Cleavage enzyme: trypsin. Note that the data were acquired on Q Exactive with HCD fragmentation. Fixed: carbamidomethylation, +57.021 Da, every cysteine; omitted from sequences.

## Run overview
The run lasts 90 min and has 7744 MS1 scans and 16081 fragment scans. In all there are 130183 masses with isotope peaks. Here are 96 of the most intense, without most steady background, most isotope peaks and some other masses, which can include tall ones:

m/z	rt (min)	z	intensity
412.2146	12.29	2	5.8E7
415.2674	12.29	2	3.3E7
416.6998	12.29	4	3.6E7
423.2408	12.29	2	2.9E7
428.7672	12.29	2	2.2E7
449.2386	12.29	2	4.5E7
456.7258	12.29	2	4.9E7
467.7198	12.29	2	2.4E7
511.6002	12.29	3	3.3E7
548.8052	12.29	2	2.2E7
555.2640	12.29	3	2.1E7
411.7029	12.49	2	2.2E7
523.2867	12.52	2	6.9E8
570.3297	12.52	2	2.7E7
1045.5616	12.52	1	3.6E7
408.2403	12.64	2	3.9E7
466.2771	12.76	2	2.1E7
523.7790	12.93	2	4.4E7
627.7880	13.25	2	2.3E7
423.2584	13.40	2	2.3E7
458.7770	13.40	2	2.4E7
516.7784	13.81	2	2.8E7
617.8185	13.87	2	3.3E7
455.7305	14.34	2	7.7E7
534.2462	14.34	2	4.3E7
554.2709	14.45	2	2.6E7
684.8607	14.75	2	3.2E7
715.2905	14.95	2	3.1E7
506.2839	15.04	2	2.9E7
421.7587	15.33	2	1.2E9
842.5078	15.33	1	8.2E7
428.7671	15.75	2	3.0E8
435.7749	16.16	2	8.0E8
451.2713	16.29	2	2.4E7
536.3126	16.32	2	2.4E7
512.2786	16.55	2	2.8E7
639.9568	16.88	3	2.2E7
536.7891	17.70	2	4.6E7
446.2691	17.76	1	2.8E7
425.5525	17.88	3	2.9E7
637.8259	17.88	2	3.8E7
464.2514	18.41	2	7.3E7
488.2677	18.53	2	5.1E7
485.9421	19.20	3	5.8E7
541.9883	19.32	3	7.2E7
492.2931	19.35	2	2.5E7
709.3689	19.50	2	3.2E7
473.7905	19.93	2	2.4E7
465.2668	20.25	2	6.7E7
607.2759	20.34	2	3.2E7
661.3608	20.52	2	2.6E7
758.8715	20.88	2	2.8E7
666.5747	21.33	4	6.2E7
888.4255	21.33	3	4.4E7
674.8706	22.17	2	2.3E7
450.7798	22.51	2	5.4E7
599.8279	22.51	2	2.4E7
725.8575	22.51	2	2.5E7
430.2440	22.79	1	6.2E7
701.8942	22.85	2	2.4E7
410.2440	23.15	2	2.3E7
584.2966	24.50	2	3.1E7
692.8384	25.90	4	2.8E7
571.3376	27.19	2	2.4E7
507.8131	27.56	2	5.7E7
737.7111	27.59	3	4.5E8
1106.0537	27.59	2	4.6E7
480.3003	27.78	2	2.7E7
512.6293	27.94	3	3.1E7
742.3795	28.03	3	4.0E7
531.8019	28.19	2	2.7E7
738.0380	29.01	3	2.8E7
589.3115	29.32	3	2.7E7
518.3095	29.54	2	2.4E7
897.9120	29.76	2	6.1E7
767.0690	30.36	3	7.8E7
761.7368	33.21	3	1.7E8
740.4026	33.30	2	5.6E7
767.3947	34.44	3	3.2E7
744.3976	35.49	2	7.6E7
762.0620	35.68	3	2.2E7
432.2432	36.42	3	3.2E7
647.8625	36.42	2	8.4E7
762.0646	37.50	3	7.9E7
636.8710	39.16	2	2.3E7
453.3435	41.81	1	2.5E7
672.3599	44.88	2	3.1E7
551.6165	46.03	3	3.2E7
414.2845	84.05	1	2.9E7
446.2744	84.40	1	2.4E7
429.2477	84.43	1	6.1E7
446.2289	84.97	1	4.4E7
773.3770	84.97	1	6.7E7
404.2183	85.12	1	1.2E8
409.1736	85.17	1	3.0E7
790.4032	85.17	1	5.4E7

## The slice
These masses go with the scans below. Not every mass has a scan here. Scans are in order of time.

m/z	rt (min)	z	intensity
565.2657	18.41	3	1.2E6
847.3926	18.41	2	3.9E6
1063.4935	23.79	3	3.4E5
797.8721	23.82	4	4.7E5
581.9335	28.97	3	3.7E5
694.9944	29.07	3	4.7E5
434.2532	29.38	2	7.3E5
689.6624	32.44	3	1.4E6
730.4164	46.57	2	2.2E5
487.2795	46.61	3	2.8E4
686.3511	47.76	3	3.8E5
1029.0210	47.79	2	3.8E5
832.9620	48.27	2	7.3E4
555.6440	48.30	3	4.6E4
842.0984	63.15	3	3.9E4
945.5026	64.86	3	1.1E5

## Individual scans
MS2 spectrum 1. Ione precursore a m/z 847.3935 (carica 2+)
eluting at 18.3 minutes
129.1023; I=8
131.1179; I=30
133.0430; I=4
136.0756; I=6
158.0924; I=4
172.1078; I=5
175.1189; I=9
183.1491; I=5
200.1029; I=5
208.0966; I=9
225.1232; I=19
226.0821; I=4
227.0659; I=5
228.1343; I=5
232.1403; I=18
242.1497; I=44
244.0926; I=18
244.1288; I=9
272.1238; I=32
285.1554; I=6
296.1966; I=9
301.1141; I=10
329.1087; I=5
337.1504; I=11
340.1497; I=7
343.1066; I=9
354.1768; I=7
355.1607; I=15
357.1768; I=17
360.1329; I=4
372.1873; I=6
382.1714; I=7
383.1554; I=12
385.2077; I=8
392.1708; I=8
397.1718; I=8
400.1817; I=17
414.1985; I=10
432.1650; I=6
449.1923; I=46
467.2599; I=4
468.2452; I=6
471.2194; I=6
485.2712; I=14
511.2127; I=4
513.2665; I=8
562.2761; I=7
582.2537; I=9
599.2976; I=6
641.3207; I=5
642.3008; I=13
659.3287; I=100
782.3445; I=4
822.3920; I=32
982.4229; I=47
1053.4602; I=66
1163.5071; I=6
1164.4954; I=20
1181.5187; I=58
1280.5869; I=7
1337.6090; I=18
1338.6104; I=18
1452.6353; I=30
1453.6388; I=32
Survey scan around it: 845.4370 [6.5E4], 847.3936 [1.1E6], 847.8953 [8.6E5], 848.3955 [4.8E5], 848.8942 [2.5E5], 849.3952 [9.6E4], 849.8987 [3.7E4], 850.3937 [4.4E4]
Fragment ions:
133.0430 imm C(cam)
136.0756 imm Y
158.0924 y1-NH3+
172.1078 internal QA-CO
175.1189 y1+
200.1029 internal QA
225.1232 b2-NH3+
228.1343 internal VQ
232.1403 y2+
242.1497 b2+
244.0926 internal QD
272.1238 internal DGV
285.1554 internal GVQ
301.1141 internal QDG
340.1497 b3-NH3+
357.1768 b3+
360.1329 internal QAC
392.1708 y3+
397.1718 b4-NH3+
400.1817 internal QDGV
414.1985 b4+
432.1650 y4-NH3+
449.1923 y4+
485.2712 a5+
513.2665 b5+
562.2761 y5+
641.3207 b6+
642.3008 y6-NH3+
659.3287 y6+
782.3445 y14-NH3++
822.3920 y7+
982.4229 y8+
1053.4602 y9+
1164.4954 y10-NH3+
1181.5187 y10+
1280.5869 y11+
1337.6090 y12+
1338.6104 y12+ isotope
1452.6353 y13+
1453.6388 y13+ isotope
Leading candidate: LQDGVQACYPIGCGR - high, 99%

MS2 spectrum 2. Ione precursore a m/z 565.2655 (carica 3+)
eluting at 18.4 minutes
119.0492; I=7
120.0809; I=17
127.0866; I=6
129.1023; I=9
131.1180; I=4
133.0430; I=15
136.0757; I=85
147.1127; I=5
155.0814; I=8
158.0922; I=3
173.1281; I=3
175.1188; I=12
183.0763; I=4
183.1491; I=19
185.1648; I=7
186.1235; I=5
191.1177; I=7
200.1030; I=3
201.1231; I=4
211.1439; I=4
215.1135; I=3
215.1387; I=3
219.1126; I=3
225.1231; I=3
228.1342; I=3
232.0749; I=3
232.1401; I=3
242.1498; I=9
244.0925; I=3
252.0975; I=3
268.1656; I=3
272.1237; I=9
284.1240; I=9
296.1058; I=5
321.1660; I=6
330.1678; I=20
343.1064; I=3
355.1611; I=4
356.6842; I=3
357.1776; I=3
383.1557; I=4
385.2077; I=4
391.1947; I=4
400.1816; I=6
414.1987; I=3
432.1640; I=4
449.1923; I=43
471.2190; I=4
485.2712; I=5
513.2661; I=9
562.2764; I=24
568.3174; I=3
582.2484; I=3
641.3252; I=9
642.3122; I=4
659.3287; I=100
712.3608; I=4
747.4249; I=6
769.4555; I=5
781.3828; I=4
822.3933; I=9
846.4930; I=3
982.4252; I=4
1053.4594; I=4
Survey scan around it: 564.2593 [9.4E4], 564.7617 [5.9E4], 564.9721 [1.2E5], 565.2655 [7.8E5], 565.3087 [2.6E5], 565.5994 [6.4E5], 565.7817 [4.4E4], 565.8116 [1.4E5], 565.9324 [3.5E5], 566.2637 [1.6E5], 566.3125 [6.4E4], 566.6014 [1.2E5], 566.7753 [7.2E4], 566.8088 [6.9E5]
The same neutral mass as scan 1, at another charge and at about the same time. Recurring here: scan 1's y1+, y2+, y4+, y5+, y6+, y7+, y8+ and y9+.
Fragment ions:
133.0430 imm C(cam)
136.0757 imm Y
158.0922 y1-NH3+
175.1188 y1+
183.1491 internal PI-CO
200.1030 internal QA
211.1439 internal PI
215.1135 y2-NH3+
225.1231 b2-NH3+
228.1342 internal VQ
232.0749 internal AC
232.1401 y2+
242.1498 b2+
244.0925 internal QD
268.1656 internal PIG
272.1237 internal DGV
330.1678 y6++
357.1776 b3+
400.1816 internal QDGV
414.1987 b4+
432.1640 y4-NH3+
449.1923 y4+
485.2712 a5+
513.2661 b5+
562.2764 y5+
641.3252 b6+
659.3287 y6+
712.3608 b7+
822.3933 y7+
982.4252 y8+
1053.4594 y9+
Leading candidate: LQDGVQACYPIGCGR - high, 99%

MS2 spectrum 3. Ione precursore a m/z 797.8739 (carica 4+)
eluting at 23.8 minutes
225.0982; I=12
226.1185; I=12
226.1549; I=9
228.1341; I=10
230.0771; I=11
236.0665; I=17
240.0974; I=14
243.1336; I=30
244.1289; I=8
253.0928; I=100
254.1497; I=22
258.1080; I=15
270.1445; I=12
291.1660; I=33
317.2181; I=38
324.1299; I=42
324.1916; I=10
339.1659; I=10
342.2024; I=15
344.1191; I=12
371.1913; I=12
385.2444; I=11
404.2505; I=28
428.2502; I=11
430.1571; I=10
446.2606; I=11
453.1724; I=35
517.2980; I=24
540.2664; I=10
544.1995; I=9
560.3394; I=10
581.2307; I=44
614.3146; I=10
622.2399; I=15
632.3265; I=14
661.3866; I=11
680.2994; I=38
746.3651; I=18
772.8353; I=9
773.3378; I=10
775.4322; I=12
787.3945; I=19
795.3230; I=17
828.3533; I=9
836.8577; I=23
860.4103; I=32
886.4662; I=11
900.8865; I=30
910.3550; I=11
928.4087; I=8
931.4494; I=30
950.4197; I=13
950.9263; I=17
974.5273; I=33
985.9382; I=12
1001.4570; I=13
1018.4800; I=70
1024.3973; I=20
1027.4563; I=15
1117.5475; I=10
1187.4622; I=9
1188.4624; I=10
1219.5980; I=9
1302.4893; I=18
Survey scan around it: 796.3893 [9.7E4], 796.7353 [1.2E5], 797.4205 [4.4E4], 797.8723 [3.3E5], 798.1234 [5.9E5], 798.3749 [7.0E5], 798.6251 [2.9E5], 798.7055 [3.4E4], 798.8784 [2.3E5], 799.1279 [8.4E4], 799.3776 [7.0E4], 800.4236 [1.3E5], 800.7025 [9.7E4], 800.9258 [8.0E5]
Fragment ions:
225.0982 a2+
228.1341 internal QV
230.0771 internal DN
240.0974 internal EQ-H2O
243.1336 internal IE
244.1289 internal DK
253.0928 b2+
258.1080 internal EQ
317.2181 y3+
324.1299 b3+
344.1191 internal NND
371.1913 internal IEQ
428.2502 y4-H2O+
430.1571 internal NDAE
446.2606 y4+
453.1724 b4+
517.2980 y5+
581.2307 b5+
614.3146 y6-H2O+
632.3265 y6+
680.2994 b6+
746.3651 y7+
795.3230 b7+
836.8577 b14++
860.4103 y8+
900.8865 b15++
910.3550 b8+
931.4494 y9+
950.4197 b16++
950.9263 b16++ isotope
985.9382 b17++
1001.4570 y10-NH3+
1018.4800 y10+
1024.3973 b9+
1027.4563 b18-H2O++
1117.5475 y11+
1187.4622 b10+
1188.4624 b10+ isotope
1302.4893 b11+
Leading candidate: DHAEQVDDNYDKIEQVATVSANNDAEIGK - high, 99%

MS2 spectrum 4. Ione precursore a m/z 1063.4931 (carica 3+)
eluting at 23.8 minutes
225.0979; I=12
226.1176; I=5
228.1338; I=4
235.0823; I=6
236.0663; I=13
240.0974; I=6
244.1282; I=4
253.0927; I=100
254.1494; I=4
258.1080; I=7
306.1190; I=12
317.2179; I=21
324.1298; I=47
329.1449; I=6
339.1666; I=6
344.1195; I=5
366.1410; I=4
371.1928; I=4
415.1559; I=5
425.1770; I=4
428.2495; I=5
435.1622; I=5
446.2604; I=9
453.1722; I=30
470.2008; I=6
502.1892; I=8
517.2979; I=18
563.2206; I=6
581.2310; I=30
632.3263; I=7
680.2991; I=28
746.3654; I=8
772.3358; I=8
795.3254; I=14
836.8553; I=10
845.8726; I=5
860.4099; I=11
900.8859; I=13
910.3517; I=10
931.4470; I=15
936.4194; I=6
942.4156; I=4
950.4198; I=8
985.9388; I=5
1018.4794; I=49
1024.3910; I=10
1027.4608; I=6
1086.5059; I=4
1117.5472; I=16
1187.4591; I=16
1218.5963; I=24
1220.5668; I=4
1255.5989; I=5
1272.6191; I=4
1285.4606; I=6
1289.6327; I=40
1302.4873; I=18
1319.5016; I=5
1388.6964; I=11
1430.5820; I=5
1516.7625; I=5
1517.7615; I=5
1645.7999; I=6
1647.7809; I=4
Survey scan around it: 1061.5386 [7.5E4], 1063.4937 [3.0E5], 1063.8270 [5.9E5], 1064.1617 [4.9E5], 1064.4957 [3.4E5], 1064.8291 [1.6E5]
Same neutral mass as scan 3, at another charge and at about the same time. Shared peaks include scan 3's y4+, y5+, y6+, y7+, y8+, y9+, y10+ and y11+.
Fragment ions:
225.0979 a2+
228.1338 internal QV
235.0823 b2-H2O+
240.0974 internal EQ-H2O
244.1282 internal DK
253.0927 b2+
258.1080 internal EQ
306.1190 b3-H2O+
317.2179 y3+
324.1298 b3+
329.1449 internal AEQ
344.1195 internal NND
371.1928 internal IEQ
415.1559 internal ANND
425.1770 a4+
428.2495 y4-H2O+
435.1622 b4-H2O+
446.2604 y4+
453.1722 b4+
517.2979 y5+
563.2206 b5-H2O+
581.2310 b5+
632.3263 y6+
680.2991 b6+
746.3654 y7+
772.3358 b13++
795.3254 b7+
836.8553 b14++
860.4099 y8+
900.8859 b15++
910.3517 b8+
931.4470 y9+
950.4198 b16++
985.9388 b17++
1018.4794 y10+
1024.3910 b9+
1027.4608 b18-H2O++
1117.5472 y11+
1187.4591 b10+
1218.5963 y12+
1285.4606 b11-NH3+
1289.6327 y13+
1302.4873 b11+
1388.6964 y14+
1430.5820 b12+
1516.7625 y15+
1517.7615 y15+ isotope
1645.7999 y16+
Leading candidate: DHAEQVDDNYDKIEQVATVSANNDAEIGK - high, 99%

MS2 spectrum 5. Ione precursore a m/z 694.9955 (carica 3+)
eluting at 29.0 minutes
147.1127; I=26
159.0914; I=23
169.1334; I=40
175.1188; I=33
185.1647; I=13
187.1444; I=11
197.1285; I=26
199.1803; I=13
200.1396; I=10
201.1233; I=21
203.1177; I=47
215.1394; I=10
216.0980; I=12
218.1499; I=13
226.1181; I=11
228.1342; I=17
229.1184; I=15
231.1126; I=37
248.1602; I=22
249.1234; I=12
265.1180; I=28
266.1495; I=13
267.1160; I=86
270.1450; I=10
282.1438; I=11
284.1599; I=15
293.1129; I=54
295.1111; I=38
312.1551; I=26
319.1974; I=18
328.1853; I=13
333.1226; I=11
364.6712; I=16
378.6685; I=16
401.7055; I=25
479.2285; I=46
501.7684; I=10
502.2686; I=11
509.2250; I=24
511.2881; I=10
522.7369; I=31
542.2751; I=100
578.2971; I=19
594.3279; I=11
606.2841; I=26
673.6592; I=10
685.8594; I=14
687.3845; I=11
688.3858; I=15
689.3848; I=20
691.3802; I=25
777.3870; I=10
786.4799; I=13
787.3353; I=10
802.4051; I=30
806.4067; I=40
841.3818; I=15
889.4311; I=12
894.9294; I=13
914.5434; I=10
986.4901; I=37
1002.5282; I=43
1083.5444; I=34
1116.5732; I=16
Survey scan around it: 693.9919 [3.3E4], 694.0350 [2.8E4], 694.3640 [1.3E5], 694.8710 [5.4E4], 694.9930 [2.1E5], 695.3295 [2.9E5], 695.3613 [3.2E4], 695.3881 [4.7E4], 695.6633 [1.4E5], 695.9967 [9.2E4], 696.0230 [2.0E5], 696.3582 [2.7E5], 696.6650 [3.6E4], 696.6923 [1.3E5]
Fragment ions:
147.1127 y1+
231.1126 y4-H2O++
248.1602 y2+
267.1160 a2+
295.1111 b2+
312.1551 internal PVD
319.1974 y3+
328.1853 internal VDL
333.1226 internal CAT
479.2285 y4+
501.7684 y9++
502.2686 y9++ isotope
578.2971 y5+
673.6592 precursor-CH4SO+++
691.3802 y6+
806.4067 y7+
894.9294 y16++
1002.5282 y9+
1116.5732 y10+
Leading candidate: M(+15.99)FTEGTHFNPVDLVCATK - high, 99%

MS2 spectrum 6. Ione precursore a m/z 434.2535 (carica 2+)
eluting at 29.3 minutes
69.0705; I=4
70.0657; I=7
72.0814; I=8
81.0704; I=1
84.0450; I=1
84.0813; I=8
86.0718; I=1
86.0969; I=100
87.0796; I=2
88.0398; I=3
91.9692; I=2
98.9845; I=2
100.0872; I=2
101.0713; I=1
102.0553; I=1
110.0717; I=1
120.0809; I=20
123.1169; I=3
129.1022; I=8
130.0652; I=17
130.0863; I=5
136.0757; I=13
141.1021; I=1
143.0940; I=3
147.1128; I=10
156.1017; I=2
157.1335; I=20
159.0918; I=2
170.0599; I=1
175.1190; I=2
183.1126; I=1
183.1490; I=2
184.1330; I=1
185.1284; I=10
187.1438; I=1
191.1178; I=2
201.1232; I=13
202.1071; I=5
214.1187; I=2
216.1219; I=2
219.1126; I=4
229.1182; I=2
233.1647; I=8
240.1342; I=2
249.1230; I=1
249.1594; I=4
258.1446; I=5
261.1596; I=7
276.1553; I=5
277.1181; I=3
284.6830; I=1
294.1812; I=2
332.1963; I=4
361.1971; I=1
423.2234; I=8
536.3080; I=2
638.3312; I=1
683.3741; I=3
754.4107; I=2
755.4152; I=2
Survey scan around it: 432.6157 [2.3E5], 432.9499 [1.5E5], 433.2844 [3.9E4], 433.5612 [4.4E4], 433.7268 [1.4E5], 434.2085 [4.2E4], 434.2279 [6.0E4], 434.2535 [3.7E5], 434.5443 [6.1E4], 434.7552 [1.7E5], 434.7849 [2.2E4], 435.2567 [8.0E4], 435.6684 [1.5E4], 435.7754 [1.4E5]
Fragment ions:
84.0450 imm E-H2O
84.0813 imm K-NH3
86.0969 imm L/I
102.0553 imm E
120.0809 imm F
129.1022 y1-H2O+
130.0863 y1-NH3+
147.1128 y1+
157.1335 a2+
185.1284 b2+
191.1178 internal AF-CO
219.1126 internal AF
233.1647 internal FL-CO
258.1446 y2-H2O+
261.1596 internal FL
276.1553 y2+
332.1963 b3+
536.3080 y4+
683.3741 y5+
754.4107 y6+
Leading candidate: IAFFLEK - very low, 30%; alternatively LAFFIEK - very low, 30%

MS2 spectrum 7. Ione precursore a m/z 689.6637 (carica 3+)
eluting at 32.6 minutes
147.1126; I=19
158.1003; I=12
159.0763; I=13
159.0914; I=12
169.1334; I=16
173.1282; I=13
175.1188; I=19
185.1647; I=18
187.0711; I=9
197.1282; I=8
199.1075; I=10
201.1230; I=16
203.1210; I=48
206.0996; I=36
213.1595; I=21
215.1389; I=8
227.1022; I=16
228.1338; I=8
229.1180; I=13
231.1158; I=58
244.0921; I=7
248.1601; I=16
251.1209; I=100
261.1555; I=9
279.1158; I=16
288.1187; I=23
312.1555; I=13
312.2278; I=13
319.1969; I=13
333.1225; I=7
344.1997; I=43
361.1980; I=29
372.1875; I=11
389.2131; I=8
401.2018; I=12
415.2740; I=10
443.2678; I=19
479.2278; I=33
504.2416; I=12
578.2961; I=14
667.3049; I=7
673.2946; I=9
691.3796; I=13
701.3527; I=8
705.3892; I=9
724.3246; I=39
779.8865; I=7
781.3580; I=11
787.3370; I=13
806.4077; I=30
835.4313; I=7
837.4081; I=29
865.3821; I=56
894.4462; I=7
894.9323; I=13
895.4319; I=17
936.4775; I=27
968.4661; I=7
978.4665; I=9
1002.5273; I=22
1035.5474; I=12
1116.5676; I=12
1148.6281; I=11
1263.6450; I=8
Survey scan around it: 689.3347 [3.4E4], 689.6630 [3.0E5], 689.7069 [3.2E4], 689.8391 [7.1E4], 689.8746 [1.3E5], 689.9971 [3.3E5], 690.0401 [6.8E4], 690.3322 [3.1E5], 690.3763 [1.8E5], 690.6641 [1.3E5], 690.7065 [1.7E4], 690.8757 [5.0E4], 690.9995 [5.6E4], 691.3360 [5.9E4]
Against scan 5, this peptide measures about 16.00 Da lighter. Recurring here: scan 5's y3+, y4+, y5+, y6+, y7+, y9+, y10+ and y16++. Moved by the same mass: that scan's b2+ to 279.1158.
Fragment ions:
147.1126 y1+
248.1601 y2+
251.1209 a2+
279.1158 b2+
288.1187 internal TEG
312.1555 internal PVD
319.1969 y3+
333.1225 internal CAT
479.2278 y4+
578.2961 y5+
691.3796 y6+
779.8865 y14++
806.4077 y7+
894.9323 y16++
895.4319 y16++ isotope
968.4661 y17++
1002.5273 y9+
1116.5676 y10+
1263.6450 y11+
Leading candidate: MFTEGTHFNPVDLVCATK - high, 99%

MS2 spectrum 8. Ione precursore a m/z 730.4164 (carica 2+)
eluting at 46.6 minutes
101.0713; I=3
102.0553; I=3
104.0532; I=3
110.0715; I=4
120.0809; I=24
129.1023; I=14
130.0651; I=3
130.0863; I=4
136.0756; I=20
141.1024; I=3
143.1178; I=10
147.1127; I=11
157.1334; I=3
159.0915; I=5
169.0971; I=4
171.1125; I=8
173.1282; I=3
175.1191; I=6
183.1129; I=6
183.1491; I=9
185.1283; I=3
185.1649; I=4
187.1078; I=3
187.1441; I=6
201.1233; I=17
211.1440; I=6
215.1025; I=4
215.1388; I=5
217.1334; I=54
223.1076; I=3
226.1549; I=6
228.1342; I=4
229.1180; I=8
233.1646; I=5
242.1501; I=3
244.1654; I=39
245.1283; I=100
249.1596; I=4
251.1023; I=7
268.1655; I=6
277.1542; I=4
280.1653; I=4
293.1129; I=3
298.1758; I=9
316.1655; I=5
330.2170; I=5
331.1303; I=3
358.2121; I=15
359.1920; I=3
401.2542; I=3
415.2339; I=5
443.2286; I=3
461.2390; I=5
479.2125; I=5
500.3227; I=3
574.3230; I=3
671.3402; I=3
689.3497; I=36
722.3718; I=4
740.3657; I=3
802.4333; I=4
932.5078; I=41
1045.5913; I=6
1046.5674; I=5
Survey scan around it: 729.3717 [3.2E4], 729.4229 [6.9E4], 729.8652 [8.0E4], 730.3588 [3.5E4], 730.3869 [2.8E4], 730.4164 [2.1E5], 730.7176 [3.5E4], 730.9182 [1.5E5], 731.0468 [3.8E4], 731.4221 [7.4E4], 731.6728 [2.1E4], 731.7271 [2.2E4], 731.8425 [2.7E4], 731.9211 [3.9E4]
Fragment ions:
120.0809 imm F
129.1023 y1-H2O+
130.0863 y1-NH3+
136.0756 imm Y
143.1178 a2+
147.1127 y1+
171.1125 b2+
226.1549 y2-H2O+
244.1654 y2+
268.1655 b3+
280.1653 internal PLS-H2O
298.1758 internal PLS
316.1655 internal APF
358.2121 internal PFI
359.1920 y3+
415.2339 b4+
461.2390 internal PLSY
479.2125 internal SYLD
574.3230 internal PLSYL
689.3497 internal PLSYLD
722.3718 y6+
932.5078 y8+
1045.5913 y9+
Leading candidate: VAPFIPLSYLDPK - high, 99%

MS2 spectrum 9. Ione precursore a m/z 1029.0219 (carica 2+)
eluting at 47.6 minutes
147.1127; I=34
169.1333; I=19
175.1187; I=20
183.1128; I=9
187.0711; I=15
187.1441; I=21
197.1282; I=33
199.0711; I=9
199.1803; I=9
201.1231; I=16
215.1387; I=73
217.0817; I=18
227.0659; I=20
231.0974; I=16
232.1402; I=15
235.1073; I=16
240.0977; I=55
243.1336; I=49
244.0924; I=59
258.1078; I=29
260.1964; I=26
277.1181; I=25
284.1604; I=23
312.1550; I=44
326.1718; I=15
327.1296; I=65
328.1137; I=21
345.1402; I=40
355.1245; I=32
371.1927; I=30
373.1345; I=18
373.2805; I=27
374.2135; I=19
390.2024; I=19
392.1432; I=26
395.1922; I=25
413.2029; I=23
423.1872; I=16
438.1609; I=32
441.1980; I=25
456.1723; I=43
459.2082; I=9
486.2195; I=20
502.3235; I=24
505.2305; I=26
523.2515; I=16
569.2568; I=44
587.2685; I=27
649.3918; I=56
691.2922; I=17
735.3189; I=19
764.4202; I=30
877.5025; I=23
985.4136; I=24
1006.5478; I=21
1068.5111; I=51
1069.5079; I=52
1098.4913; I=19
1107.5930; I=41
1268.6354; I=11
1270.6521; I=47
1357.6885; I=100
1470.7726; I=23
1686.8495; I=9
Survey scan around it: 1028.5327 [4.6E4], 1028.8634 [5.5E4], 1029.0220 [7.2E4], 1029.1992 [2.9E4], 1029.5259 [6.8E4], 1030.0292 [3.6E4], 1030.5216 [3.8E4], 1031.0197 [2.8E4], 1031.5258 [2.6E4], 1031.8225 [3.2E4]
Fragment ions:
147.1127 y1+
215.1387 a2+
243.1336 b2+
260.1964 y2+
327.1296 internal QDT-H2O
345.1402 internal QDT
355.1245 internal EQD-H2O
371.1927 b3+
373.1345 internal EQD
373.2805 y3+
390.2024 internal FEL
392.1432 internal DFE
459.2082 internal TELD
486.2195 b4+
502.3235 y4+
505.2305 internal ELDF
569.2568 b5-H2O+
587.2685 b5+
649.3918 y5+
764.4202 y6+
877.5025 y7+
1006.5478 y8+
1107.5930 y9+
1270.6521 y10+
1357.6885 y11+
1470.7726 y12+
1686.8495 y14+
Leading candidate: IEQDTISYTELDFELIK - high, 99%

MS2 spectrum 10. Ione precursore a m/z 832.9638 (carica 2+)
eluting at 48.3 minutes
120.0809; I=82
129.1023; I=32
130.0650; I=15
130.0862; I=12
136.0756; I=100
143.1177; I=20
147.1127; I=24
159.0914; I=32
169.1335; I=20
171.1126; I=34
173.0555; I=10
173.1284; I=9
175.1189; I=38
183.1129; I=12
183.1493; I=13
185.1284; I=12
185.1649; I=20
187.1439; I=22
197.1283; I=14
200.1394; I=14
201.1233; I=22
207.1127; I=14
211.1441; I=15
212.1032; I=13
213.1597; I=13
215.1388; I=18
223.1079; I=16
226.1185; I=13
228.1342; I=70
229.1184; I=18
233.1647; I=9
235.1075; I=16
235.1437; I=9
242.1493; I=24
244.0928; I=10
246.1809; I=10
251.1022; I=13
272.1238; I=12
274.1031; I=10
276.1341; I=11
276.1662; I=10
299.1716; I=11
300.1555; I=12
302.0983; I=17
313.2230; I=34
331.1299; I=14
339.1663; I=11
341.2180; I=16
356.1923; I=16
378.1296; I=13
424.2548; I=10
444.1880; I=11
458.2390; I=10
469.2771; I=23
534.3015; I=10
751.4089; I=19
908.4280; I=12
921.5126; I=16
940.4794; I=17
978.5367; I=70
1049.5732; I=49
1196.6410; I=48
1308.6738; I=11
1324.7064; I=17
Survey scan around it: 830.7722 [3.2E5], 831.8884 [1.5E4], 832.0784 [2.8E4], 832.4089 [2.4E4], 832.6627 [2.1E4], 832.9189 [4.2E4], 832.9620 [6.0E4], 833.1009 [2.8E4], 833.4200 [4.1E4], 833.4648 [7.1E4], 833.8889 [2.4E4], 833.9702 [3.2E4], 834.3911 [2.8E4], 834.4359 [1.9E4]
Fragment ions:
120.0809 imm F
143.1177 a2+
171.1126 b2+
175.1189 y1+
200.1394 a3+
228.1342 b3+
276.1341 internal FAG
276.1662 y2+
299.1716 internal GLQ
313.2230 a4+
341.2180 b4+
356.1923 internal GGLQ
469.2771 b5+
751.4089 y6+
921.5126 y8+
978.5367 y9+
1049.5732 y10+
1196.6410 y11+
1324.7064 y12+
Leading candidate: IGGLQFAGGLFTNLTR - high, 99%

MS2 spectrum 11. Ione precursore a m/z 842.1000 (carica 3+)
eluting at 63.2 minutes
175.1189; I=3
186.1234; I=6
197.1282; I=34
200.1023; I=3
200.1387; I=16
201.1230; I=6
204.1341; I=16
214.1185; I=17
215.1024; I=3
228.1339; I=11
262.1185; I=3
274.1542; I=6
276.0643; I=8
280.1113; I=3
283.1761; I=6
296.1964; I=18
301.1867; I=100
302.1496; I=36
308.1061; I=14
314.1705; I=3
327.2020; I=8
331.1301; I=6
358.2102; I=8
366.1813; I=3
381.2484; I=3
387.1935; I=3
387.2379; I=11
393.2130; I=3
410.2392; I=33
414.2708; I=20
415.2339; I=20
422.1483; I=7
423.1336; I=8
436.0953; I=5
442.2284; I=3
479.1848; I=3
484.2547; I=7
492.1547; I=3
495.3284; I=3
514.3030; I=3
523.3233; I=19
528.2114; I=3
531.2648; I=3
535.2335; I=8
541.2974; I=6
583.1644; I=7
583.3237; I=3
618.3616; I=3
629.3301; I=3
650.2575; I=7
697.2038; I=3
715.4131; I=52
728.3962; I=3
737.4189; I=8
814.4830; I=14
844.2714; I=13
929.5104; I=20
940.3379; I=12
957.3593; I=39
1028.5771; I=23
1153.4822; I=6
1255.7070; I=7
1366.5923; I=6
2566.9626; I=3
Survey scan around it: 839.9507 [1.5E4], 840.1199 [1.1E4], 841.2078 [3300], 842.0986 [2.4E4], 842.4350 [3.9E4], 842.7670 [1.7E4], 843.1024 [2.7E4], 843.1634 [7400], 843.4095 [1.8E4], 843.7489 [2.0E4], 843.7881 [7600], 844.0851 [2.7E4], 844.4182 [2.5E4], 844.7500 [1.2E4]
Fragment ions:
186.1234 y2-H2O+
197.1282 internal PV
200.1387 internal NI-CO
204.1341 y2+
215.1024 internal VD
228.1339 internal NI
262.1185 internal FN
276.0643 internal CD
280.1113 a2+
283.1761 y3-H2O+
301.1867 y3+
302.1496 internal PGF
308.1061 b2+
314.1705 internal VDV
327.2020 internal VLN
358.2102 y7++
414.2708 y4+
415.2339 internal PGFL
422.1483 internal CFN
423.1336 b3+
436.0953 internal CDC
442.2284 internal NIVD
535.2335 internal CFNI
583.1644 b4+
618.3616 y6+
715.4131 y7+
814.4830 y8+
844.2714 b6+
929.5104 y9+
940.3379 b7-NH3+
957.3593 b7+
1028.5771 y10+
1153.4822 b9+
1255.7070 y12+
Leading candidate: FCDCFNIPVLNIVDVPGFLPGK via the M+3 peak - high, 99%

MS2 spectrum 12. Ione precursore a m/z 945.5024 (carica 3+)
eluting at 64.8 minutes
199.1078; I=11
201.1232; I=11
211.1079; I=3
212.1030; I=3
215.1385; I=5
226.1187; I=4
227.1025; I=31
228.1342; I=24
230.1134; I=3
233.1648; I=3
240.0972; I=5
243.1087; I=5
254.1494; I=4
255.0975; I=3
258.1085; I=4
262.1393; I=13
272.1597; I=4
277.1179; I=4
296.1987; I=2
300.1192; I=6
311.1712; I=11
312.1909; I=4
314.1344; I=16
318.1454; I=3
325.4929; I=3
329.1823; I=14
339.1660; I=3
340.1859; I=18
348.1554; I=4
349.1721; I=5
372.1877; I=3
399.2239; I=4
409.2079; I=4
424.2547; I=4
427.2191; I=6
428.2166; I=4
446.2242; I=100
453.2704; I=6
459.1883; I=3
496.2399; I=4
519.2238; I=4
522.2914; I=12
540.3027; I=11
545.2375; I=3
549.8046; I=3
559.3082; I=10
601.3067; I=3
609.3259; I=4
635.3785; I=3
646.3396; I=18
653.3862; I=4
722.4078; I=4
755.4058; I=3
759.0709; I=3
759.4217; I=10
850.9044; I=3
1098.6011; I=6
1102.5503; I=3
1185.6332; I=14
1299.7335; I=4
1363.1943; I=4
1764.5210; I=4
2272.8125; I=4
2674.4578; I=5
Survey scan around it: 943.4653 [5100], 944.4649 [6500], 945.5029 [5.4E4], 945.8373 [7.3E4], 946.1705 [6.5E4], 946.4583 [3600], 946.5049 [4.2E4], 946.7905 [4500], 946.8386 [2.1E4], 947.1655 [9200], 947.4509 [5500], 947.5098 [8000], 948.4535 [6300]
Fragment ions: no ion series assigned
Leading candidate: no peptide assigned

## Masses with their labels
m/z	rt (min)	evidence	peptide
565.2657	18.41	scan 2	LQDGVQACYPIGCGR
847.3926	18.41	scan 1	LQDGVQACYPIGCGR
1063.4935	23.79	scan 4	DHAEQVDDNYDKIEQVATVSANNDAEIGK
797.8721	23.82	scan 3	DHAEQVDDNYDKIEQVATVSANNDAEIGK
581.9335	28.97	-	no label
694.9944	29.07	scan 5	M(+15.99)FTEGTHFNPVDLVCATK
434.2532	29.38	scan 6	IAFFLEK (only a guess)
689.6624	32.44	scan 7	MFTEGTHFNPVDLVCATK
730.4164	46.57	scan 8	VAPFIPLSYLDPK
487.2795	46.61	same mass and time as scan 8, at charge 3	VAPFIPLSYLDPK
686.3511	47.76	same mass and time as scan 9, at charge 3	IEQDTISYTELDFELIK
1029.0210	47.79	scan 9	IEQDTISYTELDFELIK
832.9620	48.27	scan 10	IGGLQFAGGLFTNLTR
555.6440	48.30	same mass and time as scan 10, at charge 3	IGGLQFAGGLFTNLTR
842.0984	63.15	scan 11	FCDCFNIPVLNIVDVPGFLPGK via the M+3 peak
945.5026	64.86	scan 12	no label